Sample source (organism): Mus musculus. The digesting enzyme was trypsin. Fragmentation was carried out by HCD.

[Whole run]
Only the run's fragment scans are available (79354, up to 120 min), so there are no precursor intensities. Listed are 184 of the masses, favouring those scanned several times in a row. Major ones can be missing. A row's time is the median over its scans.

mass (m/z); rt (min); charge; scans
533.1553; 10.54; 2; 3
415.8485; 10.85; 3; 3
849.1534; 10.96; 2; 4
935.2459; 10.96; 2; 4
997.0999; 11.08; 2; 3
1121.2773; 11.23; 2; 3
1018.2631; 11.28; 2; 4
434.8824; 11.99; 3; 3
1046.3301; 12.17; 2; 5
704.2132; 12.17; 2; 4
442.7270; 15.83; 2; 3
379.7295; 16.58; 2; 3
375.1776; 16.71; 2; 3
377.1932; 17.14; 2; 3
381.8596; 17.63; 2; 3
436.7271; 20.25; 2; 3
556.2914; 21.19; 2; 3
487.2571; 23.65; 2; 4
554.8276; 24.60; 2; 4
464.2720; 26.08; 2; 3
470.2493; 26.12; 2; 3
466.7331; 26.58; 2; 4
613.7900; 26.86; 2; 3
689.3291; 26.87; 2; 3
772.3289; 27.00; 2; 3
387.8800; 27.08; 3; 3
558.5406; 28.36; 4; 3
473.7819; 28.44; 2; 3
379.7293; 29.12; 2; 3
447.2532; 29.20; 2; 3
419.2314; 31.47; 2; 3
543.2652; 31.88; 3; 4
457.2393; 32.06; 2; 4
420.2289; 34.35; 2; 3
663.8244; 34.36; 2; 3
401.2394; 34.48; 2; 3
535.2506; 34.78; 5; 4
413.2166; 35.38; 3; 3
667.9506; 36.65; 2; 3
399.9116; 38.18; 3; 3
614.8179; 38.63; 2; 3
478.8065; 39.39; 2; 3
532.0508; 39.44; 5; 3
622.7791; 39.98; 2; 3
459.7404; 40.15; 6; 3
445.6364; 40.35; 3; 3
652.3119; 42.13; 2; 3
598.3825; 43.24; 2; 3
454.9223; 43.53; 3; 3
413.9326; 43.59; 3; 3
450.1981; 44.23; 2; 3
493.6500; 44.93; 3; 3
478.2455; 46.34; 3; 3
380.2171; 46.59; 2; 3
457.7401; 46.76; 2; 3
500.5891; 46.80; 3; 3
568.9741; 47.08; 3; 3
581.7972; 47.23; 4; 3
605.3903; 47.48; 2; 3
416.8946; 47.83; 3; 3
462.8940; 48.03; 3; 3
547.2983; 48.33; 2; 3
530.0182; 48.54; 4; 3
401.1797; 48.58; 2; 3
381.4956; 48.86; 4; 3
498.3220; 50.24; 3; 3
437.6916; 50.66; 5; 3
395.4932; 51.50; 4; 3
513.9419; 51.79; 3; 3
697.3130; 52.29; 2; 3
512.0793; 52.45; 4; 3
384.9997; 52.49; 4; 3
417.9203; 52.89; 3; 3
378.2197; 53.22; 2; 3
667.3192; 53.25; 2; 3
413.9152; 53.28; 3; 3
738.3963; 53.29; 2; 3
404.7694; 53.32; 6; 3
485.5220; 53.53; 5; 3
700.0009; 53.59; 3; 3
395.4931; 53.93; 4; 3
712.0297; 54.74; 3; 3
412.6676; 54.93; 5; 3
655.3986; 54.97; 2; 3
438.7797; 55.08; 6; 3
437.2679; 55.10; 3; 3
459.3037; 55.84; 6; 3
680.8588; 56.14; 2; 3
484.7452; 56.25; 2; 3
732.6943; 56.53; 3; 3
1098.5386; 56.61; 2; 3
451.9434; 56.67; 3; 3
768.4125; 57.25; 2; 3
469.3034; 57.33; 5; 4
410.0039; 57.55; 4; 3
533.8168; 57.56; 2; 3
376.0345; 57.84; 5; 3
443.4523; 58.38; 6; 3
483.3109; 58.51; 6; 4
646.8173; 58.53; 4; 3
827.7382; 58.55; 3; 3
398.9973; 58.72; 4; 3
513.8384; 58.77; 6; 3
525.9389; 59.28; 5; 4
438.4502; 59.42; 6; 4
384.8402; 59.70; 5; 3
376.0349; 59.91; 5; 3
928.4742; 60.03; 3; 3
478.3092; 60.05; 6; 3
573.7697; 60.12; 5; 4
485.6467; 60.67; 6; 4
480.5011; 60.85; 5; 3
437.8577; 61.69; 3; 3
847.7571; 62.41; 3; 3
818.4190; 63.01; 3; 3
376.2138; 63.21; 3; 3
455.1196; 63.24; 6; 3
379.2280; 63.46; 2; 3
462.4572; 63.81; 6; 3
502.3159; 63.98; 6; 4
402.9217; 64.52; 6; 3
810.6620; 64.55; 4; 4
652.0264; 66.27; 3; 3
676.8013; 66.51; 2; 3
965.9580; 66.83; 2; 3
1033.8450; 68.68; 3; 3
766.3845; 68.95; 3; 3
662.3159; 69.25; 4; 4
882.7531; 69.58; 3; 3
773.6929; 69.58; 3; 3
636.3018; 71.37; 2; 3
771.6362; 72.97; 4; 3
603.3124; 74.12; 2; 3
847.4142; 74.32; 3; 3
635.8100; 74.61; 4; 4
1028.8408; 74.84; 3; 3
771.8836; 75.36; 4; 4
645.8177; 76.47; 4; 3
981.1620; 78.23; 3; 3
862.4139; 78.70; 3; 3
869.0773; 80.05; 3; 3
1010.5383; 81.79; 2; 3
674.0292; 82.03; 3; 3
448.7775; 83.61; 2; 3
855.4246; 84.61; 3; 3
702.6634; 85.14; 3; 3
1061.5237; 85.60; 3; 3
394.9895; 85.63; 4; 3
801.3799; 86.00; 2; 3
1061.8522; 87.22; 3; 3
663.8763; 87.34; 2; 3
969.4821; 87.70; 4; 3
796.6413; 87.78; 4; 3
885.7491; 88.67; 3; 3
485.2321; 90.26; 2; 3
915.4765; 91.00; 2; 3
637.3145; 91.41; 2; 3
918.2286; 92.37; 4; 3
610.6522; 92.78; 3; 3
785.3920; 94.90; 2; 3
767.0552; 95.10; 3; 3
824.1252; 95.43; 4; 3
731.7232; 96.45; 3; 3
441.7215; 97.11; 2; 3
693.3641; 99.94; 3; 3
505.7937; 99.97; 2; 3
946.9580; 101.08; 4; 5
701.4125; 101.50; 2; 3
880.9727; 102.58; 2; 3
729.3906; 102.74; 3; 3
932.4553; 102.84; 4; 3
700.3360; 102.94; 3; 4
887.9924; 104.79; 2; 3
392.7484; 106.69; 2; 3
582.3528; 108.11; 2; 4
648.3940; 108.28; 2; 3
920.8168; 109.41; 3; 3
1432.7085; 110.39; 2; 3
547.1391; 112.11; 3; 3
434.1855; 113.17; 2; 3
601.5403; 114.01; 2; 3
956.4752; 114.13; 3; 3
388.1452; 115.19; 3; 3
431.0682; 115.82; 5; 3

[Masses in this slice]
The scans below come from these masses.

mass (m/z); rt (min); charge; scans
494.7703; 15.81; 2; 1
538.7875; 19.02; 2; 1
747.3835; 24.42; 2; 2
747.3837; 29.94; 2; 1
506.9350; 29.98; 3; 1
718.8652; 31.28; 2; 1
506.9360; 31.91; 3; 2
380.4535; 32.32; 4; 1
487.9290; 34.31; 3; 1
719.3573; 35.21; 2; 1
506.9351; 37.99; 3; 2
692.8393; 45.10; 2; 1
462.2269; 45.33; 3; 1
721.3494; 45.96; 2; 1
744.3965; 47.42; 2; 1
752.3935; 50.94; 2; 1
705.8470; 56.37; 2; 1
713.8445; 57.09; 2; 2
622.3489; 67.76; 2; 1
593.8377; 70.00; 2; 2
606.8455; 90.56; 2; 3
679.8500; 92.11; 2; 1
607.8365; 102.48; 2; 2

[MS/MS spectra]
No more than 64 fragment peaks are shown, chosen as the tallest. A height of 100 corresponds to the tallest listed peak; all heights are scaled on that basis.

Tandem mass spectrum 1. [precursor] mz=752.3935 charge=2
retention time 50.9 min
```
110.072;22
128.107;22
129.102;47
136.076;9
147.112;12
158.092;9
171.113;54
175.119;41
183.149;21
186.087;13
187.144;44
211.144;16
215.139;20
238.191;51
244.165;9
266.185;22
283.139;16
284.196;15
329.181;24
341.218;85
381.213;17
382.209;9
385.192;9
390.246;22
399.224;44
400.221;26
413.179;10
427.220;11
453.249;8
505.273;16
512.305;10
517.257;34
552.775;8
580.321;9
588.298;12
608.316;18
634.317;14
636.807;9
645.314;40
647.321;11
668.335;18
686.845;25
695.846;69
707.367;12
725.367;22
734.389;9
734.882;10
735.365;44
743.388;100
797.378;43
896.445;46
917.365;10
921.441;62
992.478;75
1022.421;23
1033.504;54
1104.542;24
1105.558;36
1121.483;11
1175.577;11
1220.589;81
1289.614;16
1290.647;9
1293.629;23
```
Match: [+42.0106]-IKDIAWTEDSKR - 0.75; else IK[+42.0106]DIAWTEDSKR - 0.10
Localization is not certain.
Annotated peaks for the first candidate: 128.107 (a1), 158.092 (y1-17), 175.119 (y1), 266.185 (b2-18), 284.196 (b2), 381.213 (b3-18), 390.246 (y3), 399.224 (b3), 505.273 (y4), 512.305 (b4), 634.317 (y5), 735.365 (y6), 743.388 (prec-18^2), 921.441 (y7), 992.478 (y8), 1105.558 (y9), 1220.589 (y10)

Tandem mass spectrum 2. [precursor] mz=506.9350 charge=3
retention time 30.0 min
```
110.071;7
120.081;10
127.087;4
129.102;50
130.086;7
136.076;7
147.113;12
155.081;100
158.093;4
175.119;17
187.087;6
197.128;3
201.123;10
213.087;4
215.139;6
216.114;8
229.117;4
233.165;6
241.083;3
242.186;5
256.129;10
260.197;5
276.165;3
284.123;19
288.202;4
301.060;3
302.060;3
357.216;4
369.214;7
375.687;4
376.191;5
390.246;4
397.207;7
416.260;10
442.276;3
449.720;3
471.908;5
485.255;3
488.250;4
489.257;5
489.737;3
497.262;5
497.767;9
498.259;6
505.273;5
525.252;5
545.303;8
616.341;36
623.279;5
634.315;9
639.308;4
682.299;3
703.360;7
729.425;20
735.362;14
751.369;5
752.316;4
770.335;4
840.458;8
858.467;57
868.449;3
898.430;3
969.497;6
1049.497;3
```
Match: not identified

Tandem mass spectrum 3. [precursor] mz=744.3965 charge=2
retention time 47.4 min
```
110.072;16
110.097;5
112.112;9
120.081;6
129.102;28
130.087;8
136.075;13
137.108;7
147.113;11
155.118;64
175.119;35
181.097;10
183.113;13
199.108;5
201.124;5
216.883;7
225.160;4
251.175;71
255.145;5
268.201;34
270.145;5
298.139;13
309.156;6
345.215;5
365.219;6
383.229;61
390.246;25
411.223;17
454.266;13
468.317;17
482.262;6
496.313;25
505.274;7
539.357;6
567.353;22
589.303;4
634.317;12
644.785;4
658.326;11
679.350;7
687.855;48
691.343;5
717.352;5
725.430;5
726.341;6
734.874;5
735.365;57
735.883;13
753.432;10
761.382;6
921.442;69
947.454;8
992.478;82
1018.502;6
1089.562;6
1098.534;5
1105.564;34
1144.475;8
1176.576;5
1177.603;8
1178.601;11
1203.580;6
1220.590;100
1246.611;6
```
Match: [+26.0157]-IKDIAWTEDSKR - 0.70
Annotated peaks: 112.112 (a1), 175.119 (y1), 251.175 (b2-17), 268.201 (b2), 365.219 (b3-18), 383.229 (b3), 390.246 (y3), 468.317 (a4), 496.313 (b4), 505.274 (y4), 539.357 (a5), 567.353 (b5), 634.317 (y5), 717.352 (y6-18), 725.430 (a6), 735.365 (y6), 735.883 (prec-17^2), 753.432 (b6), 921.442 (y7), 992.478 (y8), 1105.564 (y9), 1220.590 (y10)

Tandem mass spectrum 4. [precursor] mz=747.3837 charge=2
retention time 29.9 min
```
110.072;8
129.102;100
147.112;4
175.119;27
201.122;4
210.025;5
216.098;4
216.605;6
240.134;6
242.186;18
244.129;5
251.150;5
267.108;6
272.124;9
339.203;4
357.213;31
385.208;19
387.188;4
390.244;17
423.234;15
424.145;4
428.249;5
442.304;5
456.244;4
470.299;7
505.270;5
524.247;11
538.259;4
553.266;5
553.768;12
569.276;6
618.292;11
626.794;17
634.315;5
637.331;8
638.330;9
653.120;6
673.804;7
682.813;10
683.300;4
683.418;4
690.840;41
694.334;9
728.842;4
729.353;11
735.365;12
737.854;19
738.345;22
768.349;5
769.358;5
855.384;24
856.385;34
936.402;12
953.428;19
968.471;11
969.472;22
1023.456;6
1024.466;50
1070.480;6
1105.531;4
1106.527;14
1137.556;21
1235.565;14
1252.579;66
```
Match: IKDIAW[+31.9898]TEDSKR - 0.90
Annotated peaks: 175.119 (y1), 242.186 (b2), 244.129 (internal KD), 339.203 (b3-18), 357.213 (b3), 390.244 (y3), 428.249 (internal KDIA), 442.304 (a4), 470.299 (b4), 505.270 (y4), 569.276 (y9^2), 626.794 (y10^2), 634.315 (y5), 690.840 (y11^2), 735.365 (y6), 936.402 (y7-17), 953.428 (y7), 1024.466 (y8), 1137.556 (y9), 1235.565 (y10-17), 1252.579 (y10)

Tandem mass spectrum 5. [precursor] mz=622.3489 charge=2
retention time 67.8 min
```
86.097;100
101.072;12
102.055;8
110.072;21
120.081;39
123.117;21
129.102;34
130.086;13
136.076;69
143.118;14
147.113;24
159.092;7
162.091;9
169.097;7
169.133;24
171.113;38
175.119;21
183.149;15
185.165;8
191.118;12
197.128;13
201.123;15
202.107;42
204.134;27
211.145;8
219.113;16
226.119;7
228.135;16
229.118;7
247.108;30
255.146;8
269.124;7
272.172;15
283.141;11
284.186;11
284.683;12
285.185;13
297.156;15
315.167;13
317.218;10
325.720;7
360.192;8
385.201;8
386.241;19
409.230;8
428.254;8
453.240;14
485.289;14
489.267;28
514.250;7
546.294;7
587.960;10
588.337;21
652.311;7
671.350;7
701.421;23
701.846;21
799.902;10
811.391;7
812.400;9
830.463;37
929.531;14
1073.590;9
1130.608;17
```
Match: LGGSVELVD[+57.0215]IGK - 0.90
Annotated peaks: 86.097 (imm(L/I)), 102.055 (imm(E)), 129.102 (y1-18), 130.086 (y1-17), 143.118 (a2), 147.113 (y1), 171.113 (b2), 204.134 (y2), 228.135 (b3), 297.156 (b4-18), 315.167 (b4), 317.218 (y3), 489.267 (y4), 514.250 (internal ELVD[+57.0215]), 588.337 (y5), 701.421 (y6), 830.463 (y7), 929.531 (y8), 1073.590 (y10), 1130.608 (y11)

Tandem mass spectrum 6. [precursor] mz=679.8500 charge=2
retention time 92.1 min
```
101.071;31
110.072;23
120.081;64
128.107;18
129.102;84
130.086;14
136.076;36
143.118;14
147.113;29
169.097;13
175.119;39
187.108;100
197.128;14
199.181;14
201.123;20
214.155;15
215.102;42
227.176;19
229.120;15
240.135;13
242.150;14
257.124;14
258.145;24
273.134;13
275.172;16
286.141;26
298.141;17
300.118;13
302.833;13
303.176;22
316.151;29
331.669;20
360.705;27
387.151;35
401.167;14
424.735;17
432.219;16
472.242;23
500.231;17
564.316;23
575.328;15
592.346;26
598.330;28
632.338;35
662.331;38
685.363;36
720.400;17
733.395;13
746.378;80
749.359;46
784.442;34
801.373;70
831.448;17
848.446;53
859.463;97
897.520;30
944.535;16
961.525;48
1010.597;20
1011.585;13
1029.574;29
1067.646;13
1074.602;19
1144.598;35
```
Match: DVDGLLNSLEQR - 0.99
Annotated peaks: 101.071 (imm(Q)), 175.119 (y1), 187.108 (a2), 215.102 (b2), 286.141 (internal DGL), 303.176 (y2), 387.151 (b4), 432.219 (y3), 472.242 (a5), 500.231 (b5), 632.338 (y5), 746.378 (y6), 859.463 (y7), 1029.574 (y9), 1144.598 (y10)
Further peaks fit a co-eluting peptide: QLGPPVQQIILVSPM[+15.9949]GVSR [z=3] - 242.150 (b2), 592.346 (b6), 662.331 (y6), 720.400 (b7), 749.359 (y7), 1074.602 (y10)

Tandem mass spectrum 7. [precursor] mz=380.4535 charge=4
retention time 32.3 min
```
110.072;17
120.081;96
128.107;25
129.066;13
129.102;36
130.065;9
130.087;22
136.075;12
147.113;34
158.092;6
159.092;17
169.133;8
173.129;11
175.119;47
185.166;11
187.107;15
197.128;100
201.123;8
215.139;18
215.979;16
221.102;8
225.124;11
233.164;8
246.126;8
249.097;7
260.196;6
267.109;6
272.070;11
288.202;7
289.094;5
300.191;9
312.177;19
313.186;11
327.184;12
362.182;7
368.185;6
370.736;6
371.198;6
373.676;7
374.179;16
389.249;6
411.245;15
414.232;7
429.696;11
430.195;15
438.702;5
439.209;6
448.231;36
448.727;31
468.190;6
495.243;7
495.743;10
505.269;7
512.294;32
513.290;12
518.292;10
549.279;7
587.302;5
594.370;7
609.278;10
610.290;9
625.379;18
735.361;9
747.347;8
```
Match: [+57.0215]-IKDIAWTEDSKR - 0.35
Annotated peaks: 158.092 (y1-17), 159.092 (imm(W)), 175.119 (y1), 368.185 (y6^2), 414.232 (b3), 505.269 (y4), 735.361 (y6)

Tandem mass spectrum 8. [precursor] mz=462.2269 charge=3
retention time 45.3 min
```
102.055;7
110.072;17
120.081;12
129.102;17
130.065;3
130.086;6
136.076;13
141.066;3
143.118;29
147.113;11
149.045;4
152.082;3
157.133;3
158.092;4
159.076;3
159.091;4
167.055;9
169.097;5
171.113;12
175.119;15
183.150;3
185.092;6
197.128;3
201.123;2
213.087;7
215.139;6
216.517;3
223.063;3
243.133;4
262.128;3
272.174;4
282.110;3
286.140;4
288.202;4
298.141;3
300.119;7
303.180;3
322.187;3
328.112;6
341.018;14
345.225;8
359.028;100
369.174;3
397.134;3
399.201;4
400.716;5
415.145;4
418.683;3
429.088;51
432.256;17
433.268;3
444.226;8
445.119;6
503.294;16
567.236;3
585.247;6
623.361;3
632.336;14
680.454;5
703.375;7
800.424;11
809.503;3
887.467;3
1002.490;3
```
Match: AVDPDSPAEASGLR - 0.99
Annotated peaks: 102.055 (imm(E)), 143.118 (a2), 158.092 (y1-17), 171.113 (b2), 175.119 (y1), 282.110 (internal PDS-18), 286.140 (b3), 288.202 (y2), 298.141 (internal PAE), 300.119 (internal PDS), 328.112 (internal DPD), 345.225 (y3), 369.174 (internal PAEA), 400.716 (y8^2), 415.145 (internal DPDS), 432.256 (y4), 503.294 (y5), 567.236 (b6-18), 585.247 (b6), 632.336 (y6), 703.375 (y7), 800.424 (y8), 1002.490 (y10)

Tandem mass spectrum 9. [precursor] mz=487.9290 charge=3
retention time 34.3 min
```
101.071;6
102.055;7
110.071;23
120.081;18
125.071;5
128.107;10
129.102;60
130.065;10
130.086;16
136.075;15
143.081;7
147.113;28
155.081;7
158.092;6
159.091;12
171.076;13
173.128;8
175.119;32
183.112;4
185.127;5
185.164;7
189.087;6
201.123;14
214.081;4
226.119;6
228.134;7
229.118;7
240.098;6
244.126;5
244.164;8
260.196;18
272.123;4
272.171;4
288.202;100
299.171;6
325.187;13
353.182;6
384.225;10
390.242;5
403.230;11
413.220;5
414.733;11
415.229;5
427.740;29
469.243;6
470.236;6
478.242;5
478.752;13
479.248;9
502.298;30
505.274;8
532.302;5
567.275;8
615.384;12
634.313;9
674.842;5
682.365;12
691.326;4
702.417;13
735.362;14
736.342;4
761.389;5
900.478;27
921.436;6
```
Against scan 4, the neutral mass is about 31.99 Da lighter. The peaks in common include that scan's y1, y3, y4, y5 and y6. Shifted by that mass, divided by the ion's charge: scan 4's y7 to 921.436, y11^2 to 674.842.
Match: IKDIAWTEDSKR - 0.90
Annotated peaks: 102.055 (imm(E)), 158.092 (y1-17), 159.091 (imm(W)), 175.119 (y1), 390.242 (y3), 414.733 (b7^2), 479.248 (b8^2), 505.274 (y4), 634.313 (y5), 674.842 (y11^2), 735.362 (y6), 921.436 (y7)

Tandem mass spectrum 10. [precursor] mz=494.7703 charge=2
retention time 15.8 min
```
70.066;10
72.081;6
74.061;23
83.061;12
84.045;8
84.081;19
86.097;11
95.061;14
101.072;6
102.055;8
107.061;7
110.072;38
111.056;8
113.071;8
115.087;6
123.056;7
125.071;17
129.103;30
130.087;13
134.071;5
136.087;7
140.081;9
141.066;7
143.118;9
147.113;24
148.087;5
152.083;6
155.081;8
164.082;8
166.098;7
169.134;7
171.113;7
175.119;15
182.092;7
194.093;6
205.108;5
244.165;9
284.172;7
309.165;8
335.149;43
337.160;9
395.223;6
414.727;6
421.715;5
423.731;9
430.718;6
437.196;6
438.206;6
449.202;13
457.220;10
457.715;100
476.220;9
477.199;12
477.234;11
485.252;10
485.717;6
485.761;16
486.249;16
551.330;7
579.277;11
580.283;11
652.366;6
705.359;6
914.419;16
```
Match: AAGHTGPLHK - 0.99
Annotated peaks: 70.066 (imm(P)), 74.061 (imm(T)), 84.081 (imm(K-17)), 86.097 (imm(L/I)), 110.072 (imm(H)), 115.087 (a2), 125.071 (b2-18), 129.103 (y1-18), 130.087 (y1-17), 147.113 (y1), 182.092 (b3-18), 284.172 (y2), 309.165 (a4), 337.160 (b4), 395.223 (y7^2), 414.727 (y8-18^2), 421.715 (b9^2), 423.731 (y8^2), 438.206 (b5), 485.761 (prec-18^2), 486.249 (prec-17^2), 551.330 (y5), 652.366 (y6), 705.359 (b8)

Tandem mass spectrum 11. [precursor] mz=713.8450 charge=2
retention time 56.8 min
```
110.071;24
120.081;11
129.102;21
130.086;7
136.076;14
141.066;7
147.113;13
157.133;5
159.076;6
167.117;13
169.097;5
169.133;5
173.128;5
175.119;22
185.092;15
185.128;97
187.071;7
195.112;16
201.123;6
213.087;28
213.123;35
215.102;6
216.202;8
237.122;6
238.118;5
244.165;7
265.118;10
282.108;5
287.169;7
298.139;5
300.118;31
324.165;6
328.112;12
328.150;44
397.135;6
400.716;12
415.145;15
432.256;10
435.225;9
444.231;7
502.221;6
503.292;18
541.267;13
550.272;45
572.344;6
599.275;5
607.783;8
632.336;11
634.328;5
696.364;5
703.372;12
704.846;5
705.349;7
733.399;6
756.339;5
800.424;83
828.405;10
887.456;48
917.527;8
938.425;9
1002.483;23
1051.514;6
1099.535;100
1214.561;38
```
Compared with scan 8, the neutral mass is about 42.02 Da heavier. Shared peaks include that scan's y1, y4, y5, y6, y7, y8, y8^2 and y10. Shifted by that mass: that scan's b2 to 213.123, b3 to 328.150.
Match: [+42.0106]-AVDPDSPAEASGLR - 0.75
Annotated peaks: 141.066 (internal AS-18), 159.076 (internal AS), 169.097 (internal PA), 175.119 (y1), 185.092 (internal SP), 185.128 (a2), 195.112 (b2-18), 213.087 (internal DP), 213.123 (b2), 215.102 (internal VD), 282.108 (internal PDS-18), 298.139 (internal PAE), 300.118 (internal PDS), 328.112 (internal DPD), 328.150 (b3), 400.716 (y8^2), 415.145 (internal DPDS), 432.256 (y4), 435.225 (y9-18^2), 444.231 (y9^2), 503.292 (y5), 541.267 (y11-18^2), 550.272 (y11^2), 599.275 (y12-17^2), 607.783 (y12^2), 632.336 (y6), 703.372 (y7), 800.424 (y8), 887.456 (y9), 1002.483 (y10), 1099.535 (y11), 1214.561 (y12)

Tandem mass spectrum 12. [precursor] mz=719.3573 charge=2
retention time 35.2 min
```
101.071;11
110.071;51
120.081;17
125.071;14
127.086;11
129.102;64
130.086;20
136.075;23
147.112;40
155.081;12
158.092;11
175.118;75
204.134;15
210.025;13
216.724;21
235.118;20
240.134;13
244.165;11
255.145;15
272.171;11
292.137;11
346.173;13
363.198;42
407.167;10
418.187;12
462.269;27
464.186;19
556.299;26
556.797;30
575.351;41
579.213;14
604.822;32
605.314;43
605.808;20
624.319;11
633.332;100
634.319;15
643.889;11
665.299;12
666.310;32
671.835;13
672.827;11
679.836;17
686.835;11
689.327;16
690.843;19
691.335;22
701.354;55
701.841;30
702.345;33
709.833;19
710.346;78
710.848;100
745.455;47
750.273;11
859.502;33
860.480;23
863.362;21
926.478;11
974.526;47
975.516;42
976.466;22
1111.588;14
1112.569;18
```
Match: GN[+0.9840]GPHDNGIIVSTR - 0.99
Annotated peaks: 110.071 (imm(H)), 127.086 (internal GP-28), 155.081 (internal GP), 158.092 (y1-17), 175.118 (y1), 235.118 (internal PH), 346.173 (y3-17), 363.198 (y3), 407.167 (internal N[+0.9840]GPH), 462.269 (y4), 464.186 (b5), 556.299 (y10^2), 556.797 (y10^2 isotope), 575.351 (y5), 579.213 (b6), 604.822 (y11^2), 624.319 (y12-18^2), 633.332 (y12^2), 690.843 (y13^2), 710.346 (prec-18^2), 710.848 (prec-17^2), 745.455 (y7), 750.273 (b8), 859.502 (y8), 863.362 (b9), 974.526 (y9), 976.466 (b10), 1111.588 (y10)

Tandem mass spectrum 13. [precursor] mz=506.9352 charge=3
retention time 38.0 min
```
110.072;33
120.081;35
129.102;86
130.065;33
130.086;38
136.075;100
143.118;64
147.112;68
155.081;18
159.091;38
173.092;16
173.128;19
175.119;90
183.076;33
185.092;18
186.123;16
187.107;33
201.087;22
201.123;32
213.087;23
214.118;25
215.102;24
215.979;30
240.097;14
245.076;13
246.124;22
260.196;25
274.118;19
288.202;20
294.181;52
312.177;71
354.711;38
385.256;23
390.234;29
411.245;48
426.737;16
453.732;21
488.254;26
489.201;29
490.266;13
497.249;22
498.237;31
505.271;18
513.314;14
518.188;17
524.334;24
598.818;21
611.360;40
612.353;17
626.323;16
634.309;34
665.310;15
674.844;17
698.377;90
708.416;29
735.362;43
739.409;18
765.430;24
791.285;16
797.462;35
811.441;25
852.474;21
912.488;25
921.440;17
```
Relative to scan 9, this peptide measures about 57.02 Da heavier. Recurring here: that scan's y1, y4, y5, y6, y7 and y11^2.
Match: [+57.0215]-IKDIAWTEDSKR - 0.60; else IKD[+57.0215]IAWTEDSKR - 0.05
Localization is not certain.
Annotated peaks for the first candidate: 143.118 (a1), 159.091 (imm(W)), 175.119 (y1), 505.271 (y4), 634.309 (y5), 674.844 (y11^2), 735.362 (y6), 921.440 (y7)

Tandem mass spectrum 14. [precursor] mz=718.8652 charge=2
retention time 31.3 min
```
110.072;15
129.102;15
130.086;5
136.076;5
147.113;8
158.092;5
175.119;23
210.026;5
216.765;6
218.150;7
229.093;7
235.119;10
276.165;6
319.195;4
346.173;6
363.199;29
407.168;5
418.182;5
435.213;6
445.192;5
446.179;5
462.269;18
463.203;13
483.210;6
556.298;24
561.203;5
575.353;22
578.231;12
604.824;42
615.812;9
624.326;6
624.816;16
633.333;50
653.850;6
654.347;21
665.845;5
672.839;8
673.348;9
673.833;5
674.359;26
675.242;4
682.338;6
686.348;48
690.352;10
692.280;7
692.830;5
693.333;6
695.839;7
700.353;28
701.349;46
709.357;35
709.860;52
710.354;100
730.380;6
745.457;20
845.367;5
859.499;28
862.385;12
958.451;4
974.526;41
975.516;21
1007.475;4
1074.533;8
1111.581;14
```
Relative to scan 12, this peptide measures about 0.98 Da lighter. The peaks in common include scan 12's y5, y7, y8, y9, y10, y10^2, y11^2 and y12^2. Moved by the same mass, divided by the ion's charge: that scan's b5 to 463.203, b6 to 578.231, b9 to 862.385, y13^2 to 690.352.
Match: GNGPHDNGIIVSTR - 0.99
Annotated peaks: 110.072 (imm(H)), 158.092 (y1-17), 175.119 (y1), 229.093 (b3), 235.119 (internal PH), 276.165 (y2), 346.173 (y3-17), 363.199 (y3), 407.168 (internal GPHD), 435.213 (a5), 445.192 (b5-18), 446.179 (b5-17), 462.269 (y4), 463.203 (b5), 556.298 (y10^2), 561.203 (b6-17), 575.353 (y5), 578.231 (b6), 604.824 (y11^2), 624.326 (y12-18^2), 624.816 (y12-17^2), 633.333 (y12^2), 675.242 (b7-17), 690.352 (y13^2), 692.280 (b7), 709.860 (prec-18^2), 710.354 (prec-17^2), 745.457 (y7), 859.499 (y8), 862.385 (b9), 958.451 (b10-17), 974.526 (y9), 1074.533 (b11), 1111.581 (y10)

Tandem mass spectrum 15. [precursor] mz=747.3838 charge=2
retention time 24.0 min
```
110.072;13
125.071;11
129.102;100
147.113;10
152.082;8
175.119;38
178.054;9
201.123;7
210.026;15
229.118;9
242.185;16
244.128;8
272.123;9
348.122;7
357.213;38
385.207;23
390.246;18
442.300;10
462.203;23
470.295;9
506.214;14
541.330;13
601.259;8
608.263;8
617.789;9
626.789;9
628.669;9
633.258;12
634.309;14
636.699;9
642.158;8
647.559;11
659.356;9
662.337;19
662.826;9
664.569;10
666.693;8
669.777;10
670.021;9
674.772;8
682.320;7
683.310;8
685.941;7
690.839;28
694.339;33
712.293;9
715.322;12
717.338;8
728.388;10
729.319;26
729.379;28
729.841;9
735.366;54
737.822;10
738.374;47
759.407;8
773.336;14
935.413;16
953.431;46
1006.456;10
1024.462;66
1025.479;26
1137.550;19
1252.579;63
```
Same precursor as scan 4, but 6 min earlier. The peaks in common include that scan's y5, y6, y7, y8, y9, y10, y10^2 and y11^2.
Match: IKDIAW[+31.9898]TEDSKR - 0.90
Annotated peaks: 175.119 (y1), 201.123 (internal DI-28), 229.118 (internal DI), 242.185 (b2), 244.128 (internal KD), 357.213 (b3), 390.246 (y3), 442.300 (a4), 470.295 (b4), 541.330 (b5), 617.789 (y10-18^2), 626.789 (y10^2), 634.309 (y5), 682.320 (y11-17^2), 690.839 (y11^2), 735.366 (y6), 738.374 (prec-18^2), 759.407 (b6), 935.413 (y7-18), 953.431 (y7), 1006.456 (y8-18), 1024.462 (y8), 1137.550 (y9), 1252.579 (y10)

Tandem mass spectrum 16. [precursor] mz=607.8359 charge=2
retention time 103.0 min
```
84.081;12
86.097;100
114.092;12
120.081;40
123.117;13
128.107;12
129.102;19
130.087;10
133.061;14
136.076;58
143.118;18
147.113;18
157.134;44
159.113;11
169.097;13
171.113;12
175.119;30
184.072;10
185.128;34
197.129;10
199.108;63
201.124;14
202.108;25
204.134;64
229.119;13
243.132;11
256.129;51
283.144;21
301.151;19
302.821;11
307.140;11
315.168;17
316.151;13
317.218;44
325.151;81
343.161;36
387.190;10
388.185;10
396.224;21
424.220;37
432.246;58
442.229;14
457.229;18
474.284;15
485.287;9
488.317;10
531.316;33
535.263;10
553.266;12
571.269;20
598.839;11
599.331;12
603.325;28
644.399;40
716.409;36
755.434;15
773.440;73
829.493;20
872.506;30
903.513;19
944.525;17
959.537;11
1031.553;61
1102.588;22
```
Against scan 5, the neutral mass is about 29.03 Da lighter. Shared peaks include that scan's y1, y2 and y3. Moved by the same mass: that scan's b3 to 199.108 (b2 here).
Match: [+27.9949]-LGGSVELVDIGK - 0.90
Annotated peaks: 84.081 (imm(K-17)), 86.097 (imm(L/I)), 114.092 (a1), 129.102 (y1-18), 130.087 (y1-17), 147.113 (y1), 171.113 (a2), 199.108 (b2), 201.124 (internal VE-28), 204.134 (y2), 229.119 (internal VE), 243.132 (internal EL), 256.129 (b3), 301.151 (internal GGSV), 315.168 (a4), 316.151 (internal SVE), 317.218 (y3), 325.151 (b4-18), 343.161 (b4), 424.220 (b5-18), 432.246 (y4), 442.229 (b5), 457.229 (internal ELVD), 531.316 (y5), 553.266 (b6-18), 571.269 (b6), 644.399 (y6), 755.434 (y7-18), 773.440 (y7), 872.506 (y8), 959.537 (y9)

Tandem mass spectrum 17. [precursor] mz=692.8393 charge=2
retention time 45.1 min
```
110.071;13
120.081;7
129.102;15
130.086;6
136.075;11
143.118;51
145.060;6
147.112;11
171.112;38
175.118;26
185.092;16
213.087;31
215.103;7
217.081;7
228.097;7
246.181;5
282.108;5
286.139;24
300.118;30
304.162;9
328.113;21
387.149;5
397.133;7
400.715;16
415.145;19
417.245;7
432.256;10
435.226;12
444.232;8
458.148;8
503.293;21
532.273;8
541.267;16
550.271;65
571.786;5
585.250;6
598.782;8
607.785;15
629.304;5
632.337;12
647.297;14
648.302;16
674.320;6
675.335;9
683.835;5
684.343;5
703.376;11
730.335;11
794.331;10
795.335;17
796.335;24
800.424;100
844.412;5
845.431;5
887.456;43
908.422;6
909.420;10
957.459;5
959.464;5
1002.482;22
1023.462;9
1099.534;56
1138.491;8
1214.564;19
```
The same neutral mass as scan 8, in a different charge state and at about the same time. Recurring here: that scan's y1, y4, y5, y6, y7, y8, y8^2 and y10.
Match: AVDPDSPAEASGLR - 0.99
Annotated peaks: 143.118 (a2), 171.112 (b2), 175.118 (y1), 185.092 (internal SP), 213.087 (internal DP), 215.103 (internal VD), 282.108 (internal PDS-18), 286.139 (b3), 300.118 (internal PDS), 328.113 (internal DPD), 400.715 (y8^2), 415.145 (internal DPDS), 432.256 (y4), 435.226 (y9-18^2), 444.232 (y9^2), 503.293 (y5), 541.267 (y11-18^2), 550.271 (y11^2), 585.250 (b6), 598.782 (y12-18^2), 607.785 (y12^2), 632.337 (y6), 683.835 (prec-18^2), 684.343 (prec-18^2 isotope), 703.376 (y7), 800.424 (y8), 887.456 (y9), 1002.482 (y10), 1099.534 (y11), 1214.564 (y12)
Further peaks fit a co-eluting peptide: GSTDNLM[+15.9949]DDIER [z=2] - 145.060 (b2), 304.162 (y2), 417.245 (y3), 532.273 (y4), 647.297 (y5), 794.331 (y6)

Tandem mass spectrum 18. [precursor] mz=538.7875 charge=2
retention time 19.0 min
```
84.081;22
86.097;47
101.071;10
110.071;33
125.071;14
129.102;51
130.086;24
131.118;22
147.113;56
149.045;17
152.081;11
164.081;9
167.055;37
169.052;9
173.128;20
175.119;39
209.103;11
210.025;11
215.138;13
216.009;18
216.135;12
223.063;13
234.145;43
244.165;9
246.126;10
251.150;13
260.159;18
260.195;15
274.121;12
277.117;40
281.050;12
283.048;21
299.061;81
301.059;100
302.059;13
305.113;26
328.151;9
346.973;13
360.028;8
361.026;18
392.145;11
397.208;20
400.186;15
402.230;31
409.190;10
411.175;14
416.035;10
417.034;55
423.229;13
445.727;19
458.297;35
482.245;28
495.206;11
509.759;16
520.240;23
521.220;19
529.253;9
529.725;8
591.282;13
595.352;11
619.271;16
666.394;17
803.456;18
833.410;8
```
Match: LC[+57.0215]HAHPTLK - 0.99
Annotated peaks: 84.081 (imm(K-17)), 86.097 (imm(L/I)), 110.071 (imm(H)), 129.102 (y1-18), 130.086 (y1-17), 147.113 (y1), 246.126 (a2), 260.195 (y2), 274.121 (b2), 400.186 (b7-18^2), 402.230 (y7^2), 409.190 (b7^2), 411.175 (b3), 458.297 (y4), 482.245 (y8^2), 591.282 (a5), 595.352 (y5), 619.271 (b5), 666.394 (y6), 803.456 (y7)

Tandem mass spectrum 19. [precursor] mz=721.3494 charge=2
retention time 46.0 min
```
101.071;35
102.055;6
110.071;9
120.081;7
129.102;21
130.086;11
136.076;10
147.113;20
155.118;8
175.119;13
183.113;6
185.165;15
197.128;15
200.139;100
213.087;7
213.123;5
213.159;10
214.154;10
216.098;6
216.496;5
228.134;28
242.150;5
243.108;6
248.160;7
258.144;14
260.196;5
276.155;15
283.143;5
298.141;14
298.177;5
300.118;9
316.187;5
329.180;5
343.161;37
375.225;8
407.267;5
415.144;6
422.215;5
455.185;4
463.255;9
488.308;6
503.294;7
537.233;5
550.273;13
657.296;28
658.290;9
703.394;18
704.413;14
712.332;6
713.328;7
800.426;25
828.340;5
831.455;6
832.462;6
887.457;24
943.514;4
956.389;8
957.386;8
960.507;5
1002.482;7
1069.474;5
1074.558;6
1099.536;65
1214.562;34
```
Relative to scan 17, the neutral mass is about 57.02 Da heavier. Recurring here: that scan's y1, y5, y8, y9, y10, y11, y11^2 and y12. Shifted by that mass: that scan's b2 to 228.134, b3 to 343.161.
Match: [+57.0215]-AVDPDSPAEASGLR - 0.70
Annotated peaks: 101.071 (a1), 102.055 (imm(E)), 175.119 (y1), 200.139 (a2), 213.087 (internal DP), 216.098 (internal ASG), 228.134 (b2), 258.144 (internal SGL), 298.141 (internal PAE), 300.118 (internal PDS), 329.180 (internal ASGL), 343.161 (b3), 415.144 (internal DPDS), 503.294 (y5), 537.233 (b5-18), 550.273 (y11^2), 800.426 (y8), 887.457 (y9), 1002.482 (y10), 1099.536 (y11), 1214.562 (y12)

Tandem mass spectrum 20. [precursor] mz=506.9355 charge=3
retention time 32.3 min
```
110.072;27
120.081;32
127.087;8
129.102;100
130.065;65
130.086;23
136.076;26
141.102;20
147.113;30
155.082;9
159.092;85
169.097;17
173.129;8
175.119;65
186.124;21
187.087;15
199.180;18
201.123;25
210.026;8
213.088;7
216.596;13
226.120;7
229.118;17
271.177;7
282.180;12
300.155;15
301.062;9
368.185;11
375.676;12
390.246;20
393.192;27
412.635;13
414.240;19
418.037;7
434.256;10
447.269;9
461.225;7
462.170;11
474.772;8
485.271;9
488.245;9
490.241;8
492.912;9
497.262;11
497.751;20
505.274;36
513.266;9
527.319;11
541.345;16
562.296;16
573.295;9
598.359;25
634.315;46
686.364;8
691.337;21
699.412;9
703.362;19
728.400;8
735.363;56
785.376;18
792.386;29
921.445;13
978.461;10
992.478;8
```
Match: [+57.0215]-IKDIAWTEDSKR - 0.50; else IK[+57.0215]DIAWTEDSKR - 0.15; else IKD[+57.0215]IAWTEDSKR - 0.05
Localization is not certain.
Annotated peaks for the first candidate: 141.102 (b2-18^2), 159.092 (imm(W)), 175.119 (y1), 282.180 (b2-17), 300.155 (internal DIA), 368.185 (y6^2), 390.246 (y3), 414.240 (b3), 461.225 (y7^2), 488.245 (y4-17), 505.274 (y4), 527.319 (b4), 598.359 (b5), 634.315 (y5), 735.363 (y6), 921.445 (y7), 992.478 (y8)

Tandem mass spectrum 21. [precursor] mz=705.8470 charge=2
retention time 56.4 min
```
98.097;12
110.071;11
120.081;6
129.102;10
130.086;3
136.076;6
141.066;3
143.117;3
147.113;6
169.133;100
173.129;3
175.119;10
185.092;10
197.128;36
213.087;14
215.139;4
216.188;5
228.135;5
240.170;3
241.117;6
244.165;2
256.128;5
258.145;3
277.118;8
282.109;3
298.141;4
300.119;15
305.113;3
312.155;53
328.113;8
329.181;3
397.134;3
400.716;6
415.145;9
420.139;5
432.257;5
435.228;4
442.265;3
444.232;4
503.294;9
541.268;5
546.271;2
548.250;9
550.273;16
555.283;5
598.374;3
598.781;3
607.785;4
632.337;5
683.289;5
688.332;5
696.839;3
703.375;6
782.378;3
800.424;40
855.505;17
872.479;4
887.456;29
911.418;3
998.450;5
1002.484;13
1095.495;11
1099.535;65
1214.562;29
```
Relative to scan 17, this peptide measures about 26.02 Da heavier. The peaks in common include scan 17's y8^2, y9, y9^2, y10, y11, y11^2, y12 and y12^2. Moved by the same mass: that scan's b2 to 197.128, b3 to 312.155.
Match: [+26.0157]-AVDPDSPAEASGLR - 0.80
Annotated peaks: 169.133 (a2), 175.119 (y1), 185.092 (internal SP), 197.128 (b2), 213.087 (internal DP), 256.128 (internal SPA), 258.145 (internal SGL), 282.109 (internal PDS-18), 298.141 (internal PAE), 300.119 (internal PDS), 312.155 (b3), 328.113 (internal DPD), 329.181 (internal ASGL), 400.716 (y8^2), 415.145 (internal DPDS), 432.257 (y4), 435.228 (y9-18^2), 444.232 (y9^2), 503.294 (y5), 541.268 (y11-18^2), 550.273 (y11^2), 598.781 (y12-18^2), 607.785 (y12^2), 632.337 (y6), 696.839 (prec-18^2), 703.375 (y7), 800.424 (y8), 887.456 (y9), 1002.484 (y10), 1099.535 (y11), 1214.562 (y12)

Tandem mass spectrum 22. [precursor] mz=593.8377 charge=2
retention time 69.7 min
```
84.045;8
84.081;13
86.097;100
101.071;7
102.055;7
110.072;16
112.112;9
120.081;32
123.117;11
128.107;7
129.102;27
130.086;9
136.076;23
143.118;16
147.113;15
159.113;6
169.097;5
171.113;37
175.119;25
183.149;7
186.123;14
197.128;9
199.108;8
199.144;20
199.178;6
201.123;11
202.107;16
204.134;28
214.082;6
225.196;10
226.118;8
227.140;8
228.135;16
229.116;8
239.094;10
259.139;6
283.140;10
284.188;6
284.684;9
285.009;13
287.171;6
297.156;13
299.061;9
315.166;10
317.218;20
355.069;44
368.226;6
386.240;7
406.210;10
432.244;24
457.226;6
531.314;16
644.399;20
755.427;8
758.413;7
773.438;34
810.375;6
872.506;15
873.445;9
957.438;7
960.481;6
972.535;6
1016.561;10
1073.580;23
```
Compared with scan 5, this peptide measures about 57.02 Da lighter. The peaks in common include scan 5's b2, b3, b4, y1, y2 and y3. Shifted by that mass: scan 5's y4 to 432.244, y5 to 531.314, y6 to 644.399, y7 to 773.438, y8 to 872.506.
Match: LGGSVELVDIGK - 0.99
Annotated peaks: 84.045 (imm(E-18)), 84.081 (imm(K-17)), 86.097 (imm(L/I)), 102.055 (imm(E)), 129.102 (y1-18), 130.086 (y1-17), 143.118 (a2), 147.113 (y1), 171.113 (b2), 186.123 (y2-18), 201.123 (internal VE-28), 204.134 (y2), 228.135 (b3), 229.116 (internal VE), 287.171 (a4), 297.156 (b4-18), 315.166 (b4), 317.218 (y3), 432.244 (y4), 457.226 (internal ELVD), 531.314 (y5), 644.399 (y6), 755.427 (b8), 773.438 (y7), 872.506 (y8), 1016.561 (y10), 1073.580 (y11)

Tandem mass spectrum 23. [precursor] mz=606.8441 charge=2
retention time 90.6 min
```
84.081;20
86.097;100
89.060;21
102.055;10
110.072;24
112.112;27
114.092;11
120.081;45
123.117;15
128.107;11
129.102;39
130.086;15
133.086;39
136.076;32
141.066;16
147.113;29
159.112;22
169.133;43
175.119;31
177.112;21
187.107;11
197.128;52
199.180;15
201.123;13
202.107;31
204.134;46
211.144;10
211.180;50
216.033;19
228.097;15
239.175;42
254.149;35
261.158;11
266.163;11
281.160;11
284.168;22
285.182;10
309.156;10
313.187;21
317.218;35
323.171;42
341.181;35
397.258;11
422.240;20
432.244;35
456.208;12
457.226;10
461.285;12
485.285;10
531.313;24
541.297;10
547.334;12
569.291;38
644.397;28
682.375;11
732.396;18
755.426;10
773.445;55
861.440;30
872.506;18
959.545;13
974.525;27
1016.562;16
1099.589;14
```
Against scan 22, the neutral mass is about 26.01 Da heavier. Recurring here: that scan's y2, y3, y4, y5, y6, y7, y8 and y10. Moved by the same mass: scan 22's b2 to 197.128, b3 to 254.149, b4 to 341.181.
Match: [+26.0157]-LGGSVELVDIGK - 0.90
Annotated peaks: 84.081 (imm(K-17)), 86.097 (imm(L/I)), 102.055 (imm(E)), 112.112 (a1), 129.102 (y1-18), 130.086 (y1-17), 147.113 (y1), 169.133 (a2), 187.107 (y2-17), 197.128 (b2), 204.134 (y2), 254.149 (b3), 313.187 (a4), 317.218 (y3), 323.171 (b4-18), 341.181 (b4), 422.240 (b5-18), 432.244 (y4), 457.226 (internal ELVD), 531.313 (y5), 541.297 (a6), 569.291 (b6), 644.397 (y6), 682.375 (b7), 755.426 (y7-18), 773.445 (y7), 872.506 (y8), 959.545 (y9), 1016.562 (y10)

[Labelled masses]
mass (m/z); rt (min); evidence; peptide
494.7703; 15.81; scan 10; AAGHTGPLHK
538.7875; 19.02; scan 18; LC[+57.0215]HAHPTLK
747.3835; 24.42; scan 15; IKDIAW[+31.9898]TEDSKR
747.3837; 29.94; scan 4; IKDIAW[+31.9898]TEDSKR
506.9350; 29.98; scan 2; unlabelled
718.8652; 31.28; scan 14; GNGPHDNGIIVSTR
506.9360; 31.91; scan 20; [+57.0215]-IKDIAWTEDSKR (only a guess)
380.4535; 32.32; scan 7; [+57.0215]-IKDIAWTEDSKR (only a guess)
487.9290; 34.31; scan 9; IKDIAWTEDSKR
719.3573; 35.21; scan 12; GN[+0.9840]GPHDNGIIVSTR
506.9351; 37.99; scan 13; [+57.0215]-IKDIAWTEDSKR (uncertain)
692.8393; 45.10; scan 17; AVDPDSPAEASGLR
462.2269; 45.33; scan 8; AVDPDSPAEASGLR
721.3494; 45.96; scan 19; [+57.0215]-AVDPDSPAEASGLR (uncertain)
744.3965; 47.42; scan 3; [+26.0157]-IKDIAWTEDSKR (uncertain)
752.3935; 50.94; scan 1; [+42.0106]-IKDIAWTEDSKR (site uncertain)
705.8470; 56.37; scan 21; [+26.0157]-AVDPDSPAEASGLR (uncertain)
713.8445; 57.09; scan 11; [+42.0106]-AVDPDSPAEASGLR (uncertain)
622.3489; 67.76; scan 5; LGGSVELVD[+57.0215]IGK
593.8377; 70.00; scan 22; LGGSVELVDIGK
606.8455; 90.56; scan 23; [+26.0157]-LGGSVELVDIGK
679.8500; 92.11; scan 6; DVDGLLNSLEQR
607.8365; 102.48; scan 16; [+27.9949]-LGGSVELVDIGK